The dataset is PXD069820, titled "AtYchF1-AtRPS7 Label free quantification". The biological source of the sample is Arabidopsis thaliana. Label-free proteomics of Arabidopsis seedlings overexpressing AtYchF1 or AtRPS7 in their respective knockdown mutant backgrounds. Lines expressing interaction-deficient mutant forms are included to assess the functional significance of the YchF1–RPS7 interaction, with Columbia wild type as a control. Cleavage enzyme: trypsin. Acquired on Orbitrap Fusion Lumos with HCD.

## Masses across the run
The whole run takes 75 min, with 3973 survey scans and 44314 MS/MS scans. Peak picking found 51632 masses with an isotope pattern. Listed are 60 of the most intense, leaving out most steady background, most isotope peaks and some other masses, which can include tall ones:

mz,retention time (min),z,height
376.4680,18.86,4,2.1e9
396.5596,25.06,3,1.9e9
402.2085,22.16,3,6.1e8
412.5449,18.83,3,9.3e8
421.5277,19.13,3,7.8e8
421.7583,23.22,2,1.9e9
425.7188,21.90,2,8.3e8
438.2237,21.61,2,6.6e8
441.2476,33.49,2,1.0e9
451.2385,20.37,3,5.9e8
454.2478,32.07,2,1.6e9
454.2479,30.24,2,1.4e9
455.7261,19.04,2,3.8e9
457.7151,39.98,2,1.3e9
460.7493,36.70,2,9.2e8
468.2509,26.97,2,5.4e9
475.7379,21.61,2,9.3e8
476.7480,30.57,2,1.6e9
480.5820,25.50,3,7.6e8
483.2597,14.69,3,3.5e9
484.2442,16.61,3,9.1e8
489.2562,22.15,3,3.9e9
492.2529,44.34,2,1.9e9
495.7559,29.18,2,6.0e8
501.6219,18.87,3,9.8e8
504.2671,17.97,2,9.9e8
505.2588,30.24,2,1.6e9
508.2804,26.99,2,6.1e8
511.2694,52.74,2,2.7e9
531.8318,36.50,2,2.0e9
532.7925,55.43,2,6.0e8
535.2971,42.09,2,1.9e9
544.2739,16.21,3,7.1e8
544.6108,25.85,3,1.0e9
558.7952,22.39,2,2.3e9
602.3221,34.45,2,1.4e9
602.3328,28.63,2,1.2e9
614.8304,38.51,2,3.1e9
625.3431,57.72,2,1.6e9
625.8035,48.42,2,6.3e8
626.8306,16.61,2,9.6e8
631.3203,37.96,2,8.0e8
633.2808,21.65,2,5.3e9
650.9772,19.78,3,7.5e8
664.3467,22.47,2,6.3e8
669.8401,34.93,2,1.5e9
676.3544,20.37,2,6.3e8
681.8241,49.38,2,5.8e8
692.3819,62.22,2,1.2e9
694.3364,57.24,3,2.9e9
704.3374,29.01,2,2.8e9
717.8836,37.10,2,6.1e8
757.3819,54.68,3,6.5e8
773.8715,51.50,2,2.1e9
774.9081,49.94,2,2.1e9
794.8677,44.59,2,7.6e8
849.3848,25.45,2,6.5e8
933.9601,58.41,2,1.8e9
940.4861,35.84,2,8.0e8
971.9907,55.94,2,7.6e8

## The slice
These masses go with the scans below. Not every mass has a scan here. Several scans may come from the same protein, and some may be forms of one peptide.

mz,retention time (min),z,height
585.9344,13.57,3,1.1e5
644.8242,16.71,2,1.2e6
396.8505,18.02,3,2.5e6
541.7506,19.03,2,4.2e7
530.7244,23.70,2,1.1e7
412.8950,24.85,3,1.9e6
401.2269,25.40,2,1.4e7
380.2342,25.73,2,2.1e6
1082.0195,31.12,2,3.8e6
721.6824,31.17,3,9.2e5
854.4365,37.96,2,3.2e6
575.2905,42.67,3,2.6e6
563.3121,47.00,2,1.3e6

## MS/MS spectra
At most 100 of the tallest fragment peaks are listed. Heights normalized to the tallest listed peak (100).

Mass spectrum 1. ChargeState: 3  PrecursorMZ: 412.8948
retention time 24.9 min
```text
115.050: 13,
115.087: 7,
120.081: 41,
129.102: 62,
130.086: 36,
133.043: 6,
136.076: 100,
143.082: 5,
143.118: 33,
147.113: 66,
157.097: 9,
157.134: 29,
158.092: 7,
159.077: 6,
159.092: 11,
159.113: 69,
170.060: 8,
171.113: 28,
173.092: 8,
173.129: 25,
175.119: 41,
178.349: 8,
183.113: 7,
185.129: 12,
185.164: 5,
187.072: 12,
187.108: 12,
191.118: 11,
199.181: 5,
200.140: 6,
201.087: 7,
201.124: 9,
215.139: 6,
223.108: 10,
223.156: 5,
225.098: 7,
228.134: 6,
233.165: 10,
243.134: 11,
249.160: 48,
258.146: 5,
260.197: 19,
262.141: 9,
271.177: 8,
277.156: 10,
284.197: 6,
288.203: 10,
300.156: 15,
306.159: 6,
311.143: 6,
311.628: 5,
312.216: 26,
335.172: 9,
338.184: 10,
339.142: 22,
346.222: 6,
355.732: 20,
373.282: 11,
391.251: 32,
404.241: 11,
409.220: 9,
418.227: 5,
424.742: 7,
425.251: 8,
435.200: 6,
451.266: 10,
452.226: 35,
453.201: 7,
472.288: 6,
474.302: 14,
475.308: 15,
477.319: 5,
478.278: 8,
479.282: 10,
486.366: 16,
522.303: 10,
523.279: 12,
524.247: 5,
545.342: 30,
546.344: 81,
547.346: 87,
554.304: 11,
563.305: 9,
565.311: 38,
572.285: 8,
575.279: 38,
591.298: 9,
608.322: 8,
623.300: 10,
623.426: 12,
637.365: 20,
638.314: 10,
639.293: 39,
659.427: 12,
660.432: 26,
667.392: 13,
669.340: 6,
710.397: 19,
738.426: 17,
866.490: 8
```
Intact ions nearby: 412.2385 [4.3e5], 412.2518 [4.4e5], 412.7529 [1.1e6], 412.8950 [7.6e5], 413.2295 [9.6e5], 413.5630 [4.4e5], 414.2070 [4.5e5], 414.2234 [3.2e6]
Proposed peptides:
1. VAAEQALEHLR (confidence 0.90)
Protein: Protein GRIP (GRIP, Q8S2T0)
Matched peaks: 175.119 [y1], 143.118 [a2], 171.113 [b2], 738.426 [y6], 667.392 [y5], 554.304 [y4], 288.203 [y2], 866.490 [y7], 271.177 [y2-NH3], 424.742 [y7-H2O 2+], 158.092 [y1-NH3]

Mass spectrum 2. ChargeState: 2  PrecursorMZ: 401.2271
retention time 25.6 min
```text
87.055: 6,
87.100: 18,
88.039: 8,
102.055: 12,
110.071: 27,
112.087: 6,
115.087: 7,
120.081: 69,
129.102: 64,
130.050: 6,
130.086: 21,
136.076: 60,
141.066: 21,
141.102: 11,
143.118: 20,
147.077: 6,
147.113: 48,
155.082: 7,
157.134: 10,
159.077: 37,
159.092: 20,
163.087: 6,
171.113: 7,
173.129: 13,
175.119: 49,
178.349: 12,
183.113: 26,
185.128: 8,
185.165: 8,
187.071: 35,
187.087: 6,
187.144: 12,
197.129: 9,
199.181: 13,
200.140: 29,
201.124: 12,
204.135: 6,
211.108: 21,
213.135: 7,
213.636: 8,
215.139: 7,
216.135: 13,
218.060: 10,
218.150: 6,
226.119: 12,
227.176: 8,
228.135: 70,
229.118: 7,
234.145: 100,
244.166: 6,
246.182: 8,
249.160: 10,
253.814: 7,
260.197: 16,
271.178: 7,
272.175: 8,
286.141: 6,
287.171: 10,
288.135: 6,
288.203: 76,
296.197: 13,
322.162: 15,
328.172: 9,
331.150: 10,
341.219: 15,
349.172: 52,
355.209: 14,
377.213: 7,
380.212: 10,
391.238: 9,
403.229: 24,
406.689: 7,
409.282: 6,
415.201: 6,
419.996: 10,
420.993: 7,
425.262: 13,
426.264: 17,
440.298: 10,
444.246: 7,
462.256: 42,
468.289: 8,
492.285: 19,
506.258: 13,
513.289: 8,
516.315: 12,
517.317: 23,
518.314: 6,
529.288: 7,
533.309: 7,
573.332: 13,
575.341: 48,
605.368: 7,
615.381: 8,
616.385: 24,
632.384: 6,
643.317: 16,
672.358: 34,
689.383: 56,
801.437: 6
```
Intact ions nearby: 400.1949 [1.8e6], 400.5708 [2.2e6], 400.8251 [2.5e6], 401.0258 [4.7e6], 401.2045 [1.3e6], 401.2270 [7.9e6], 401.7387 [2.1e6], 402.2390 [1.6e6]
Proposed peptides:
1. GEVLDLR (confidence 0.65)
Protein: NAD(P)H-quinone oxidoreductase subunit O, chloroplastic (ndhO, Q9S829), if the peptide is right
Matched peaks: 288.203 [y2], 175.119 [y1], 159.077 [a2], 187.071 [b2], 403.229 [y3], 102.055 [E immonium], 516.315 [y4], 615.381 [y5], 88.039 [D immonium], 271.178 [y2-NH3], 112.087 [R-NH3 immonium], 286.141 [b3]

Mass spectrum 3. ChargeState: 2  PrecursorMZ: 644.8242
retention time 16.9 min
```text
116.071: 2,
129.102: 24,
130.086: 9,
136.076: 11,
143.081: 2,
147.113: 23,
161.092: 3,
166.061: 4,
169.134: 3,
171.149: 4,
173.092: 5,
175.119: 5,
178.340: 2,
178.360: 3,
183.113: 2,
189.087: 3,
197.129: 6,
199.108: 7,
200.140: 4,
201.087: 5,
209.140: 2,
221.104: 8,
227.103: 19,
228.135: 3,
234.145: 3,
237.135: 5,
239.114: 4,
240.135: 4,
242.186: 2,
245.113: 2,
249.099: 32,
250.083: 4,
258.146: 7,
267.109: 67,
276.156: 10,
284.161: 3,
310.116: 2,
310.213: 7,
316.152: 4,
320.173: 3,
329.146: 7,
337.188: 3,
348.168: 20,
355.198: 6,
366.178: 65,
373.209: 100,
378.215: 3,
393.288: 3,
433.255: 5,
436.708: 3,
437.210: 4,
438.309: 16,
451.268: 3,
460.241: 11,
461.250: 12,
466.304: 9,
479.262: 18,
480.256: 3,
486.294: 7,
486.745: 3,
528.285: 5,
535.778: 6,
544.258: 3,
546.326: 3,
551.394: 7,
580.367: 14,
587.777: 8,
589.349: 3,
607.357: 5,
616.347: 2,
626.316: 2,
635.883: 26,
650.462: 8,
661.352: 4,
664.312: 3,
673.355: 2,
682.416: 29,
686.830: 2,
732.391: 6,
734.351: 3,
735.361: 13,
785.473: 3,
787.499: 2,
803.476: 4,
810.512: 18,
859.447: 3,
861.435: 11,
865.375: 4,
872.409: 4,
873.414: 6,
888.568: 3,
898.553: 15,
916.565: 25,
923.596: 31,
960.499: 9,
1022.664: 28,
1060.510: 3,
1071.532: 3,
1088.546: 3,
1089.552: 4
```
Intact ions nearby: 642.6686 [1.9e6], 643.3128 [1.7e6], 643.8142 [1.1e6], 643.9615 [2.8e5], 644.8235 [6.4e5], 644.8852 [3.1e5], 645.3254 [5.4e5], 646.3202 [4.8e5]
Proposed peptides:
1. AEQVEADSAQLK (confidence 0.90)
Protein: Protein GRIP (GRIP, Q8S2T0)
Matched peaks: 129.102 [y1-H2O], 147.113 [y1], 861.435 [y8], 130.086 [y1-NH3], 960.499 [y9], 329.146 [b3], 535.778 [y10-H2O 2+], 732.391 [y7], 201.087 [b2], 173.092 [a2], 661.352 [y6], 546.326 [y5], 1071.532 [y10-NH3], 242.186 [y2-H2O]
Apparently also in the isolation window: EHVIKPVIPEK (2+, m/z 644.89): 267.109 [b2], 276.156 [y2], 366.178 [b3], 373.209 [y3], 479.262 [b4], 486.294 [y4], 607.357 [b5], 682.416 [y6], 803.476 [b7], 810.512 [y7], 916.565 [b8], 923.596 [y8], 1022.664 [y9]

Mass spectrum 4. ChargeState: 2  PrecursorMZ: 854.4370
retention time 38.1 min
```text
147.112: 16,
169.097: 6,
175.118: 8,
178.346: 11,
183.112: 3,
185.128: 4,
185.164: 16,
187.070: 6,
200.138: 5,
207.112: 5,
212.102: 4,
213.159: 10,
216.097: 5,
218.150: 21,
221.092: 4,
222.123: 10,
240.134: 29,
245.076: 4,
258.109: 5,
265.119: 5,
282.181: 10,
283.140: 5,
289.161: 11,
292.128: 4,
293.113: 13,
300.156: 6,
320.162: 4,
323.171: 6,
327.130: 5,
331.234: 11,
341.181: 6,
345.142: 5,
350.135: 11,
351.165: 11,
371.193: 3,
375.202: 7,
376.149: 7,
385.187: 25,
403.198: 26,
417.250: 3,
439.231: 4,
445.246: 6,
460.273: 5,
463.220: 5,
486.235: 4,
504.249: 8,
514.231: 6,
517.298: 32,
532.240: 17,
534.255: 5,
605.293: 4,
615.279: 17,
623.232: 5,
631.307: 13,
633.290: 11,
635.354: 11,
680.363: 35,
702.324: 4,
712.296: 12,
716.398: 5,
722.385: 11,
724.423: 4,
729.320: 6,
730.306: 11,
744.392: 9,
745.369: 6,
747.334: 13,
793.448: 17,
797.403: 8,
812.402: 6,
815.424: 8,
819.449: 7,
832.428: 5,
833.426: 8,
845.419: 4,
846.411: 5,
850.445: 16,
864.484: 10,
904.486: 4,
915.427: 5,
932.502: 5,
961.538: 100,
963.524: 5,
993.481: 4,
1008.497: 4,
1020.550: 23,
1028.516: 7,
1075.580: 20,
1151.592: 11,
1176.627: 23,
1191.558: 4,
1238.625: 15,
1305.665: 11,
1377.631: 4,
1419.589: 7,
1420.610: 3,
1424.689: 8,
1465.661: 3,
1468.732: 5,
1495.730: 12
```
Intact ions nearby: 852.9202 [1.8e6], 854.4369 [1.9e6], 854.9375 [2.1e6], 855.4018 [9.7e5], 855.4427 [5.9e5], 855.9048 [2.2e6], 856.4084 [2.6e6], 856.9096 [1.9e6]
Proposed peptides:
1. VIAGESMGIQSPVYTR (confidence 0.90)
Protein: Pirin-like protein 2 (PRN2, Q9ZW82)
Matched peaks: 1020.550 [y9], 185.164 [a2], 850.445 [y7], 1238.625 [y11], 1495.730 [y14], 635.354 [y5], 722.385 [y6], 1151.592 [y10], 213.159 [b2], 1424.689 [y13], 833.426 [y7-NH3], 175.118 [y1], 832.428 [y7-H2O], 963.524 [y8], 439.231 [y3]

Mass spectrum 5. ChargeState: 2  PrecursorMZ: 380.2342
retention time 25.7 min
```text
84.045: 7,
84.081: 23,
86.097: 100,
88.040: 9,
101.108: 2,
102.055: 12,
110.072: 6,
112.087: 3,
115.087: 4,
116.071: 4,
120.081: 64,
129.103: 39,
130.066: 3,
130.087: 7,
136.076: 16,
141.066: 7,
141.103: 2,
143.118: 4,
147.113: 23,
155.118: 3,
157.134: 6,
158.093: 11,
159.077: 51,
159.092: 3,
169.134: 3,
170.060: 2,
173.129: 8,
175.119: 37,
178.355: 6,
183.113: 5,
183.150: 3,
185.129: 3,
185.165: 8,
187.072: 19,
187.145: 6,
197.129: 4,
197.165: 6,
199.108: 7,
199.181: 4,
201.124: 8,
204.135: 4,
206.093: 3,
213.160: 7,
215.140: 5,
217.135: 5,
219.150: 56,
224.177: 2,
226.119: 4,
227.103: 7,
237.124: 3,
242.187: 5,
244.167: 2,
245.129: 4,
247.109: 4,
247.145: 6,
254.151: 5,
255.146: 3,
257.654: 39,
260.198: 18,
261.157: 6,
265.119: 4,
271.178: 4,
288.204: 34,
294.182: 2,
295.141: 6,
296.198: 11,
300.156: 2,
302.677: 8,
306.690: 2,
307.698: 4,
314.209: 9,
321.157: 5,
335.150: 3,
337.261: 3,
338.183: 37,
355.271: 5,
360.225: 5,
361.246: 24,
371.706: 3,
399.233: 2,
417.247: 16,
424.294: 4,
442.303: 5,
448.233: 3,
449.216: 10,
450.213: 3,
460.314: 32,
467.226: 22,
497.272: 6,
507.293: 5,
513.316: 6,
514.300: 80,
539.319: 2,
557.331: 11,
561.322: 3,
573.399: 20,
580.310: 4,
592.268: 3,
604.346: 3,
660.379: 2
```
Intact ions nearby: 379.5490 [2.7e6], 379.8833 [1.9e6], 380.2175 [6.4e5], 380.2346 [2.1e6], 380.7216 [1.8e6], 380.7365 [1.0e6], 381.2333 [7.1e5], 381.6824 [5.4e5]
Proposed peptides:
1. DAIVTLK (confidence 0.95)
Protein: Histone H1.2 (At2g30620, P26569) (or a close relative)
Matched peaks: 86.097 [L/I immonium], 159.077 [a2], 129.103 [y1-H2O], 460.314 [y4], 361.246 [y3], 147.113 [y1], 84.081 [K-NH3 immonium], 573.399 [y5], 187.072 [b2], 260.198 [y2], 314.209 [y6-NH3 2+], 88.040 [a1], 130.087 [y1-NH3], 442.303 [y4-H2O], 101.108 [K immonium], 300.156 [b3]
Apparently also in the isolation window: KLLSDLEYR (3+, m/z 379.55): 175.119 [y1], 242.187 [b2], 338.183 [y2], 355.271 [b3], 467.226 [y3], 557.331 [b5], 580.310 [y4]

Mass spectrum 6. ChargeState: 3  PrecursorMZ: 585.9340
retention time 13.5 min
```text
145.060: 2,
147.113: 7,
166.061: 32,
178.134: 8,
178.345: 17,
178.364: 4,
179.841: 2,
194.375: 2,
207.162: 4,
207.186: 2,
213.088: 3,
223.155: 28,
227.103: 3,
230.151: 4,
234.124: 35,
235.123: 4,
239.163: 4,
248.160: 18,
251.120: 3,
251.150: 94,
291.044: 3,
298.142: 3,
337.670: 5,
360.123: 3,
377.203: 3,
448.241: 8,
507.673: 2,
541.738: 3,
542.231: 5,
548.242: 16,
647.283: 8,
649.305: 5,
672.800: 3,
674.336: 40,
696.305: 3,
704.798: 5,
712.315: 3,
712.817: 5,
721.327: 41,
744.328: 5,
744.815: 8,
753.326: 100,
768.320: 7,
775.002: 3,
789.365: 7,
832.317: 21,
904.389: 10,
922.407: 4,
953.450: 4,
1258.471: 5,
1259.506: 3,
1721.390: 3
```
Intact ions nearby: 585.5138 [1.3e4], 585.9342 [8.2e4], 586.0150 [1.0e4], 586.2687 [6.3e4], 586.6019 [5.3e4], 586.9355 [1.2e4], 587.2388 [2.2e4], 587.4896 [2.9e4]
Proposed peptides:
1. LHPDM[Oxidation]NKDDPEAETK (confidence 0.99)
Protein: Chaperone protein dnaJ GFA2, mitochondrial (GFA2, Q8GWW8)
Matched peaks: 753.326 [y13 2+], 251.150 [b2], 721.327 [y13-CH4SO 2+], 674.336 [y6], 223.155 [a2], 248.160 [y2], 548.242 [y14 3+], 904.389 [y8], 744.815 [y13-NH3 2+], 448.241 [y4], 647.283 [y11 2+], 789.365 [y7], 147.113 [y1], 704.798 [y12 2+], 337.670 [y6 2+], 230.151 [y2-H2O], 672.800 [y12-CH4SO 2+], 360.123 [internal PDM[Oxidation]], 377.203 [y3], 227.103 [internal PE], 298.142 [internal PEA], 213.088 [internal PD]

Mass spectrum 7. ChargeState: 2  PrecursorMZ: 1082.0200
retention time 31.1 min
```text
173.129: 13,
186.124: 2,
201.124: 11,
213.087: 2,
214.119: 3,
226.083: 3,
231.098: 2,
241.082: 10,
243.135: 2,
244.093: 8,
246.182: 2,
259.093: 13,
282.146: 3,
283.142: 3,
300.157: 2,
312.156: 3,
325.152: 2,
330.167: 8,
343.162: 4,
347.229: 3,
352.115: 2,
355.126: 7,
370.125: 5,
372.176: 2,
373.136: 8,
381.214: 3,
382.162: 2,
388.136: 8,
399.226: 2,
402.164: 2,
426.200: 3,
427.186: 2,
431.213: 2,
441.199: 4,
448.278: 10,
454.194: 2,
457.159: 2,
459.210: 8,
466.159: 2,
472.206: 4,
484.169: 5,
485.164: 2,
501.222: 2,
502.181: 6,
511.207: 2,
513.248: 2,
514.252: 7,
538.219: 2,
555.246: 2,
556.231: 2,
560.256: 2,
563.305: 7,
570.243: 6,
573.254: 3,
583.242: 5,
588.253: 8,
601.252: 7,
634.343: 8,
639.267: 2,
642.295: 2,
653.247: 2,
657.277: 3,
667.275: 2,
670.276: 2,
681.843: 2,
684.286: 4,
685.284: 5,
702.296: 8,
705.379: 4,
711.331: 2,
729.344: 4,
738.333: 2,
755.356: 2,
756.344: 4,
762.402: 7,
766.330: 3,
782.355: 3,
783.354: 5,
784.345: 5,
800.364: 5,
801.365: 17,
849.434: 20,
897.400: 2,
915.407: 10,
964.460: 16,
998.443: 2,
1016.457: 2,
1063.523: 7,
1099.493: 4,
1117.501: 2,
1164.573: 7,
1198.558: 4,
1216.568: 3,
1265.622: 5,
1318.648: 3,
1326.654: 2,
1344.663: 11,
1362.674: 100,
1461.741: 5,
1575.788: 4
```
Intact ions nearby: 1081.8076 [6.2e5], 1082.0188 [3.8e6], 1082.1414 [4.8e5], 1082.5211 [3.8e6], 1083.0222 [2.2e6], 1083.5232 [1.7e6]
Proposed peptides:
1. SIEEENVPTTVDSGAADTTVK (confidence 0.99)
Protein: Histone H1.2 (At2g30620, P26569)
Matched peaks: 1362.674 [y14], 849.434 [y9], 801.365 [b7], 964.460 [y10], 259.093 [internal EE], 173.129 [a2], 201.124 [b2], 1344.663 [y14-H2O], 241.082 [internal EE-H2O], 448.278 [y4], 459.210 [b4], 330.167 [b3], 634.343 [y6], 388.136 [internal EEE], 702.296 [b6], 373.136 [internal EEN], 588.253 [b5], 244.093 [internal EN], 762.402 [y8], 1164.573 [y12], 563.305 [y5], 514.252 [internal PTTVD], 355.126 [internal EEN-H2O], 1063.523 [y11], 502.181 [internal EEEN], 570.243 [b5-H2O], 370.125 [internal EEE-H2O], 783.354 [b7-H2O], 784.345 [b7-NH3], 1461.741 [y15], 1265.622 [y13], 441.199 [b4-H2O], 684.286 [b6-H2O], 343.162 [internal ENV], 1575.788 [y16], 705.379 [y7], 472.206 [internal EENV], 282.146 [internal PTT-H2O], 312.156 [b3-H2O], 347.229 [y3], 226.083 [internal EN-H2O], 214.119 [internal NV], 186.124 [internal NV-CO], 246.182 [y2], 501.222 [internal IEEE], 325.152 [internal ENV-H2O], 243.135 [internal IE], 372.176 [internal IEE], 681.843 [y14 2+], 560.256 [a5], 431.213 [a4], 399.226 [internal VPTT], 300.157 [internal PTT], 231.098 [internal EE-CO]

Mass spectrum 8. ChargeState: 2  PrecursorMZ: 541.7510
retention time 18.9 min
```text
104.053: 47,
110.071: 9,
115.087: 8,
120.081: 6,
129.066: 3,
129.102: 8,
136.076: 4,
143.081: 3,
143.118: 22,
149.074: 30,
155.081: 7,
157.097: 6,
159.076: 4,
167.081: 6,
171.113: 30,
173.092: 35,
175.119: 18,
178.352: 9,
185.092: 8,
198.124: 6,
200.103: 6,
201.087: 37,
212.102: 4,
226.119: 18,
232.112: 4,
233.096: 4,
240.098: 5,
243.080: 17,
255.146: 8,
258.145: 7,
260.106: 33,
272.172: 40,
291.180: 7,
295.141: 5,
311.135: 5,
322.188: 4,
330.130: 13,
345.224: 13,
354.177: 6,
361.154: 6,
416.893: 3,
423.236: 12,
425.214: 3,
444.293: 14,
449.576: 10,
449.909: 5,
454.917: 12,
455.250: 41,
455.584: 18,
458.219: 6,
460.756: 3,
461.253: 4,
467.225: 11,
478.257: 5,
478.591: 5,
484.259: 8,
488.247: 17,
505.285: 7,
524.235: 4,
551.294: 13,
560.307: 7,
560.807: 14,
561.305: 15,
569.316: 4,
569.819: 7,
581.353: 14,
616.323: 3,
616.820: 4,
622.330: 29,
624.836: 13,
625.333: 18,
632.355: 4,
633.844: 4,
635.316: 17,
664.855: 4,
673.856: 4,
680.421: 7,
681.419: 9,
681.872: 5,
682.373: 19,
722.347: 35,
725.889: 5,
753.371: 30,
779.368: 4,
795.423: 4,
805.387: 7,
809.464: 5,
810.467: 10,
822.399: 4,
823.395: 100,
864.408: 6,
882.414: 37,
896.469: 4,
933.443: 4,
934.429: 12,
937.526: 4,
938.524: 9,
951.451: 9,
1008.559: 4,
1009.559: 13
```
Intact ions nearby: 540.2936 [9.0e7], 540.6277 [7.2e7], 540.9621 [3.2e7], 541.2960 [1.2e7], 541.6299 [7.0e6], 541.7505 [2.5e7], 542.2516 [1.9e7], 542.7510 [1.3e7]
Proposed peptides:
1. AEEMAQTFR (confidence 0.99)
Protein: Small ribosomal subunit protein bS1c (RPS1, Q93VC7)
Matched peaks: 104.053 [M immonium], 882.414 [y7], 201.087 [b2], 173.092 [a2], 753.371 [y6], 622.330 [y5], 175.119 [y1], 551.294 [y4], 330.130 [b3], 423.236 [y3], 120.081 [F immonium], 864.408 [y7-H2O], 322.188 [y2]
Apparently also in the isolation window: VASPQQAQEVHVAVR (3+, m/z 540.29): 171.113 [b2], 258.145 [b3], 345.224 [y3], 444.293 [y4], 581.353 [y5], 680.421 [y6], 809.464 [y7], 937.526 [y8], 1008.559 [y9]

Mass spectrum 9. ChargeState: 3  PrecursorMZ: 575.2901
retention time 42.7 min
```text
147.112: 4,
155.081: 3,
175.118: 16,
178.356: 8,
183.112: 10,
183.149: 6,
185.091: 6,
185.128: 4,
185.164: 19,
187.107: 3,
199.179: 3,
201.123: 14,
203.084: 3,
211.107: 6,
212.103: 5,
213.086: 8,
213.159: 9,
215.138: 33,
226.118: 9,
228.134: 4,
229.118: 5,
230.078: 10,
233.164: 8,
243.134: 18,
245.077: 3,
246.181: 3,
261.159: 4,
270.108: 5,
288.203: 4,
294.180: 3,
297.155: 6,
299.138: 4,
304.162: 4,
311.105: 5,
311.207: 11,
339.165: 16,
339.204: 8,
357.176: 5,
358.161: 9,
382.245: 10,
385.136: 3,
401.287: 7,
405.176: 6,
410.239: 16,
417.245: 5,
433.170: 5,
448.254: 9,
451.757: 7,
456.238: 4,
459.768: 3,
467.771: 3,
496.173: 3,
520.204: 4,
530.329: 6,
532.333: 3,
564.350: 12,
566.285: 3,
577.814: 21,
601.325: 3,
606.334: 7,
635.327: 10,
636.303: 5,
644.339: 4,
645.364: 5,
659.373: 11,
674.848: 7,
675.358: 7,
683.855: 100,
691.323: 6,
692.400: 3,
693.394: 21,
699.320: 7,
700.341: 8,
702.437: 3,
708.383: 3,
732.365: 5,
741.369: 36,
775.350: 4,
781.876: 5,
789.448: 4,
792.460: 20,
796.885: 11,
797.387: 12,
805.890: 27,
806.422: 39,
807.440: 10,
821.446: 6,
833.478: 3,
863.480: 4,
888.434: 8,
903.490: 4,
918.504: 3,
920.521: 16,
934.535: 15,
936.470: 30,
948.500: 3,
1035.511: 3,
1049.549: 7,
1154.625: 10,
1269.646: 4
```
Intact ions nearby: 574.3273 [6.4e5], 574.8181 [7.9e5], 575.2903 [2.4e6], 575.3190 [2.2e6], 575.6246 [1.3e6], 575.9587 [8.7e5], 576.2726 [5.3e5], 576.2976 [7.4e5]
Proposed peptides:
1. IEDPDGYKFELLER (confidence 0.99)
Protein: Probable lactoylglutathione lyase, chloroplastic (At1g67280, Q8W593)
Matched peaks: 683.855 [y11 2+], 741.369 [y12 2+], 215.138 [a2], 805.890 [y13 2+], 577.814 [y9 2+], 243.134 [b2], 175.118 [y1], 934.535 [y7], 797.387 [y13-H2O 2+ isotope], 796.885 [y13-H2O 2+], 659.373 [y5], 1154.625 [y9], 635.327 [y10 2+], 358.161 [b3], 674.848 [y11-H2O 2+], 530.329 [y4], 417.245 [y3], 732.365 [y12-H2O 2+], 433.170 [internal PDGY], 270.108 [internal PDG], 1269.646 [y10], 304.162 [y2], 456.238 [y11 3+], 467.771 [y7 2+], 385.136 [internal DPDG]

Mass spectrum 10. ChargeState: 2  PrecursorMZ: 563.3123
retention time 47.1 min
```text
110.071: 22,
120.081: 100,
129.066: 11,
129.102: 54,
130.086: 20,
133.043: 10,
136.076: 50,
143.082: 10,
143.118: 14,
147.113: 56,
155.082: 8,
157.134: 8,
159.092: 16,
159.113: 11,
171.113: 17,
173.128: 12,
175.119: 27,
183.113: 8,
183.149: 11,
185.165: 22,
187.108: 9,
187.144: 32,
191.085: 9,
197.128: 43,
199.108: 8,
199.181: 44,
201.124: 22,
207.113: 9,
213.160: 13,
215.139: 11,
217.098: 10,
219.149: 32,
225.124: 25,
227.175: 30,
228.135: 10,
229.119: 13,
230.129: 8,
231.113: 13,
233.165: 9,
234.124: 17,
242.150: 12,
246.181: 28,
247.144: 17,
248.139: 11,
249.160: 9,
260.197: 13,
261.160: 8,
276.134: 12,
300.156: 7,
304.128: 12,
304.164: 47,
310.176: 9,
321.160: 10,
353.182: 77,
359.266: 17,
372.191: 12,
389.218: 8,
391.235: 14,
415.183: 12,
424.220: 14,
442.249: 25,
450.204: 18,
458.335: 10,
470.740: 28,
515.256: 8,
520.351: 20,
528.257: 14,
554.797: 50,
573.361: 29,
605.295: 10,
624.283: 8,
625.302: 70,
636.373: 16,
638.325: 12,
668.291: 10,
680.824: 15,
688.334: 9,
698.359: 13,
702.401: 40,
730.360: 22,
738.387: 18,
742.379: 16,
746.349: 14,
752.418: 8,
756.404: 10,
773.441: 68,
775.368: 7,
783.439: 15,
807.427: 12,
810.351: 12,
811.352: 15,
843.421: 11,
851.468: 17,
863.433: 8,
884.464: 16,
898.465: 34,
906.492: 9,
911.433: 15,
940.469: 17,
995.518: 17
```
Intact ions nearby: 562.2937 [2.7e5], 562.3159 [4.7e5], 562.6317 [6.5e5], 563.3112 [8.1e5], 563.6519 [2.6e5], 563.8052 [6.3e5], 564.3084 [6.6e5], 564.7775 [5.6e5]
Proposed peptides:
1. [Gln->pyro-Glu]-QLQAEDVIVK (confidence 0.99)
Protein: Small ribosomal subunit protein bS1c (RPS1, Q93VC7)
Matched peaks: 353.182 [b3], 773.441 [y7], 147.113 [y1], 129.102 [y1-H2O], 554.797 [prec-NH3 2+], 197.128 [a2], 702.401 [y6], 573.361 [y5], 246.181 [y2], 225.124 [b2], 442.249 [y8-H2O 2+], 130.086 [y1-NH3], 359.266 [y3], 424.220 [b4], 415.183 [internal AEDV], 668.291 [b6], 458.335 [y4], 207.113 [b2-H2O]
Apparently also in the isolation window: AGVDFFTQIK (2+, m/z 563.30): 129.066 [b2], 228.135 [b3], 260.197 [y2], 636.373 [y5], 783.439 [y6], 898.465 [y7]

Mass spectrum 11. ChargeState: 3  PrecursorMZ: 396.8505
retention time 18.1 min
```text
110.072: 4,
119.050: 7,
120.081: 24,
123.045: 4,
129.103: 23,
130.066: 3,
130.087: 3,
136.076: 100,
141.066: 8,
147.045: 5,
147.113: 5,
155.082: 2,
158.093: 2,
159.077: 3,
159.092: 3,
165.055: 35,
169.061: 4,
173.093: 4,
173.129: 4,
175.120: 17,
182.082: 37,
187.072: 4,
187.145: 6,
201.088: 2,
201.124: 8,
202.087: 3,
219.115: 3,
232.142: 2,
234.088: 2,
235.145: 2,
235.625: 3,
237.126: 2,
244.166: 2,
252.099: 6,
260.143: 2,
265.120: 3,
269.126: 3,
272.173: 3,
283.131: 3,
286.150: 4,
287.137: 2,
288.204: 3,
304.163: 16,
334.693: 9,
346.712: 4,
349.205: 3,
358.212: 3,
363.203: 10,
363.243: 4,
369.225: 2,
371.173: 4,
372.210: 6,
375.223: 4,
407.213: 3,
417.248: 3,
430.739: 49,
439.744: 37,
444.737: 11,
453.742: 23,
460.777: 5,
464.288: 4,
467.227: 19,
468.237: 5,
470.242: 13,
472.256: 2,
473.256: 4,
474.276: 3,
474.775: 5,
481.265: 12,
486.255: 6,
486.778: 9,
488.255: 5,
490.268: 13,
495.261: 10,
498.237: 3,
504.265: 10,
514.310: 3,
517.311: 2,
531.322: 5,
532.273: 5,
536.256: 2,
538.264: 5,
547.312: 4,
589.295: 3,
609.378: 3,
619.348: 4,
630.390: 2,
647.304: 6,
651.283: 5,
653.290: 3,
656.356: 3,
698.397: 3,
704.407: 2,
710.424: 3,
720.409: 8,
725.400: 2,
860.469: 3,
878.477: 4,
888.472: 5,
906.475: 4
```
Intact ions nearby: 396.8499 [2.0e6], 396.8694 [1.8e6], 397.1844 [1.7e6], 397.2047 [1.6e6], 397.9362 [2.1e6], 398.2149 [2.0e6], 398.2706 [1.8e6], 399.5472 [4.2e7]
Proposed peptides:
1. KMFEDAYER (confidence 0.99)
Protein: Small ribosomal subunit protein bS1c (RPS1, Q93VC7)
Matched peaks: 136.076 [Y immonium], 120.081 [F immonium], 467.227 [y3], 175.120 [y1], 304.163 [y2], 651.283 [b5], 538.264 [y4], 286.150 [y2-H2O], 407.213 [b3], 653.290 [y5], 287.137 [y2-NH3], 158.093 [y1-NH3], 260.143 [b2], 536.256 [b4]

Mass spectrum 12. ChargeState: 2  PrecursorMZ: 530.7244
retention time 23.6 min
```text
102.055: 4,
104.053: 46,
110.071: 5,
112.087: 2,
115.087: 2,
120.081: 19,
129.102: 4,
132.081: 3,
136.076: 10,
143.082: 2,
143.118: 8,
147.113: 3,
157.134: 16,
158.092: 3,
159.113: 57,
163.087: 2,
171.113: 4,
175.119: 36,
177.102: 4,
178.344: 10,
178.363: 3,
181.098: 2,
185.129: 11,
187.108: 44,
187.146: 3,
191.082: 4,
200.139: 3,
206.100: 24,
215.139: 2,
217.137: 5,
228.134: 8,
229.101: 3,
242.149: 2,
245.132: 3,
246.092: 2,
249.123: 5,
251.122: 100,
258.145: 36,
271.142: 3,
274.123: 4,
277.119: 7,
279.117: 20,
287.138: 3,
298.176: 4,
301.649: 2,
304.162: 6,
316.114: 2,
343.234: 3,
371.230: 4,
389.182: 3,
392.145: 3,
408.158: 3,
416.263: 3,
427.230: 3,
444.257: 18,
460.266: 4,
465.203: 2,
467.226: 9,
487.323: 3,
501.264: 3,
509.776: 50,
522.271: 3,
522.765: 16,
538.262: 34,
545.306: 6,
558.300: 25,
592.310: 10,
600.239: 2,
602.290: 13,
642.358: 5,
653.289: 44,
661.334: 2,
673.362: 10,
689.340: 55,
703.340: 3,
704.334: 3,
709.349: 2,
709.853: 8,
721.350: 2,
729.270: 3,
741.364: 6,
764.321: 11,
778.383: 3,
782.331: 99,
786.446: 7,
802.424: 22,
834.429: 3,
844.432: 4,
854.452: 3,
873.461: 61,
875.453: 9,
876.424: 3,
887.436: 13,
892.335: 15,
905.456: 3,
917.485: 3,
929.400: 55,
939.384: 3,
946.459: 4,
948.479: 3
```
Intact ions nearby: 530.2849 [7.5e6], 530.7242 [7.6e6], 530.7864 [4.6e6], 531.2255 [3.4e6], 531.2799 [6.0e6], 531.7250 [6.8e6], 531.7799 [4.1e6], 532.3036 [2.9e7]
Against scan 11, this peptide measures about 128.10 Da lighter. The peaks in common include scan 11's y1, y2, y3, y4 and y5. Moved by the same mass: that scan's b3 to 279.117 (b2 here), b4 to 408.158 (b3 here).
Proposed peptides:
1. MFEDAYER (confidence 0.99)
Protein: Small ribosomal subunit protein bS1c (RPS1, Q93VC7)
Matched peaks: 251.122 [a2], 782.331 [y6], 929.400 [y7], 104.053 [M immonium], 653.289 [y5], 175.119 [y1], 538.262 [y4], 279.117 [b2], 120.081 [F immonium], 764.321 [y6-H2O], 136.076 [Y immonium], 467.226 [y3], 277.119 [internal FE], 304.162 [y2], 249.123 [internal FE-CO], 102.055 [E immonium], 408.158 [b3], 287.138 [y2-NH3], 392.145 [internal FED], 158.092 [y1-NH3], 316.114 [internal EDA], 465.203 [y7 2+], 112.087 [R-NH3 immonium]
Apparently also in the isolation window: SVAIMNPATR (2+, m/z 530.28): 187.108 [b2], 258.145 [b3], 371.230 [b4], 444.257 [y4], 558.300 [y5], 689.340 [y6], 802.424 [y7], 873.461 [y8]

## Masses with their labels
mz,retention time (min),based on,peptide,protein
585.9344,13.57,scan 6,LHPDM[Oxidation]NKDDPEAETK,GFA2
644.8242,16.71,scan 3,AEQVEADSAQLK,GRIP
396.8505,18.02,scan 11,KMFEDAYER,RPS1
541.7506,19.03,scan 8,AEEMAQTFR,RPS1
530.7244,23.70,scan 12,MFEDAYER,RPS1
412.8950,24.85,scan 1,VAAEQALEHLR,GRIP
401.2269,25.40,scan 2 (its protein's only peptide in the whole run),GEVLDLR (uncertain),"ndhO, if the peptide is right (rests on one peptide)"
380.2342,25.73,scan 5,DAIVTLK,At2g30620 (or a close relative)
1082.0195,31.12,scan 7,SIEEENVPTTVDSGAADTTVK,At2g30620
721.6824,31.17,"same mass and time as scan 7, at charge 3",SIEEENVPTTVDSGAADTTVK,At2g30620
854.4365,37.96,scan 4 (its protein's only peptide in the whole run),VIAGESMGIQSPVYTR,PRN2 (rests on one peptide)
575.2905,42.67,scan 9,IEDPDGYKFELLER,At1g67280
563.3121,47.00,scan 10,[Gln->pyro-Glu]-QLQAEDVIVK,RPS1

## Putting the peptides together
- Scans 1 and 3: 2 peptides of Protein GRIP (GRIP, Q8S2T0). These scans cover residues 74-85 and 106-116 of its 788 residues.
- Scans 5 and 7: 2 peptides of Histone H1.2 (At2g30620, P26569). These scans cover residues 2-22 and 71-77 of its 273 residues. 1 of the peptides could also come from a close relative.
- Scans 8, 10, 11 and 12: 4 peptides of Small ribosomal subunit protein bS1c (RPS1, Q93VC7). These scans cover residues 61-69, 182-191 and 352-360 of its 416 residues.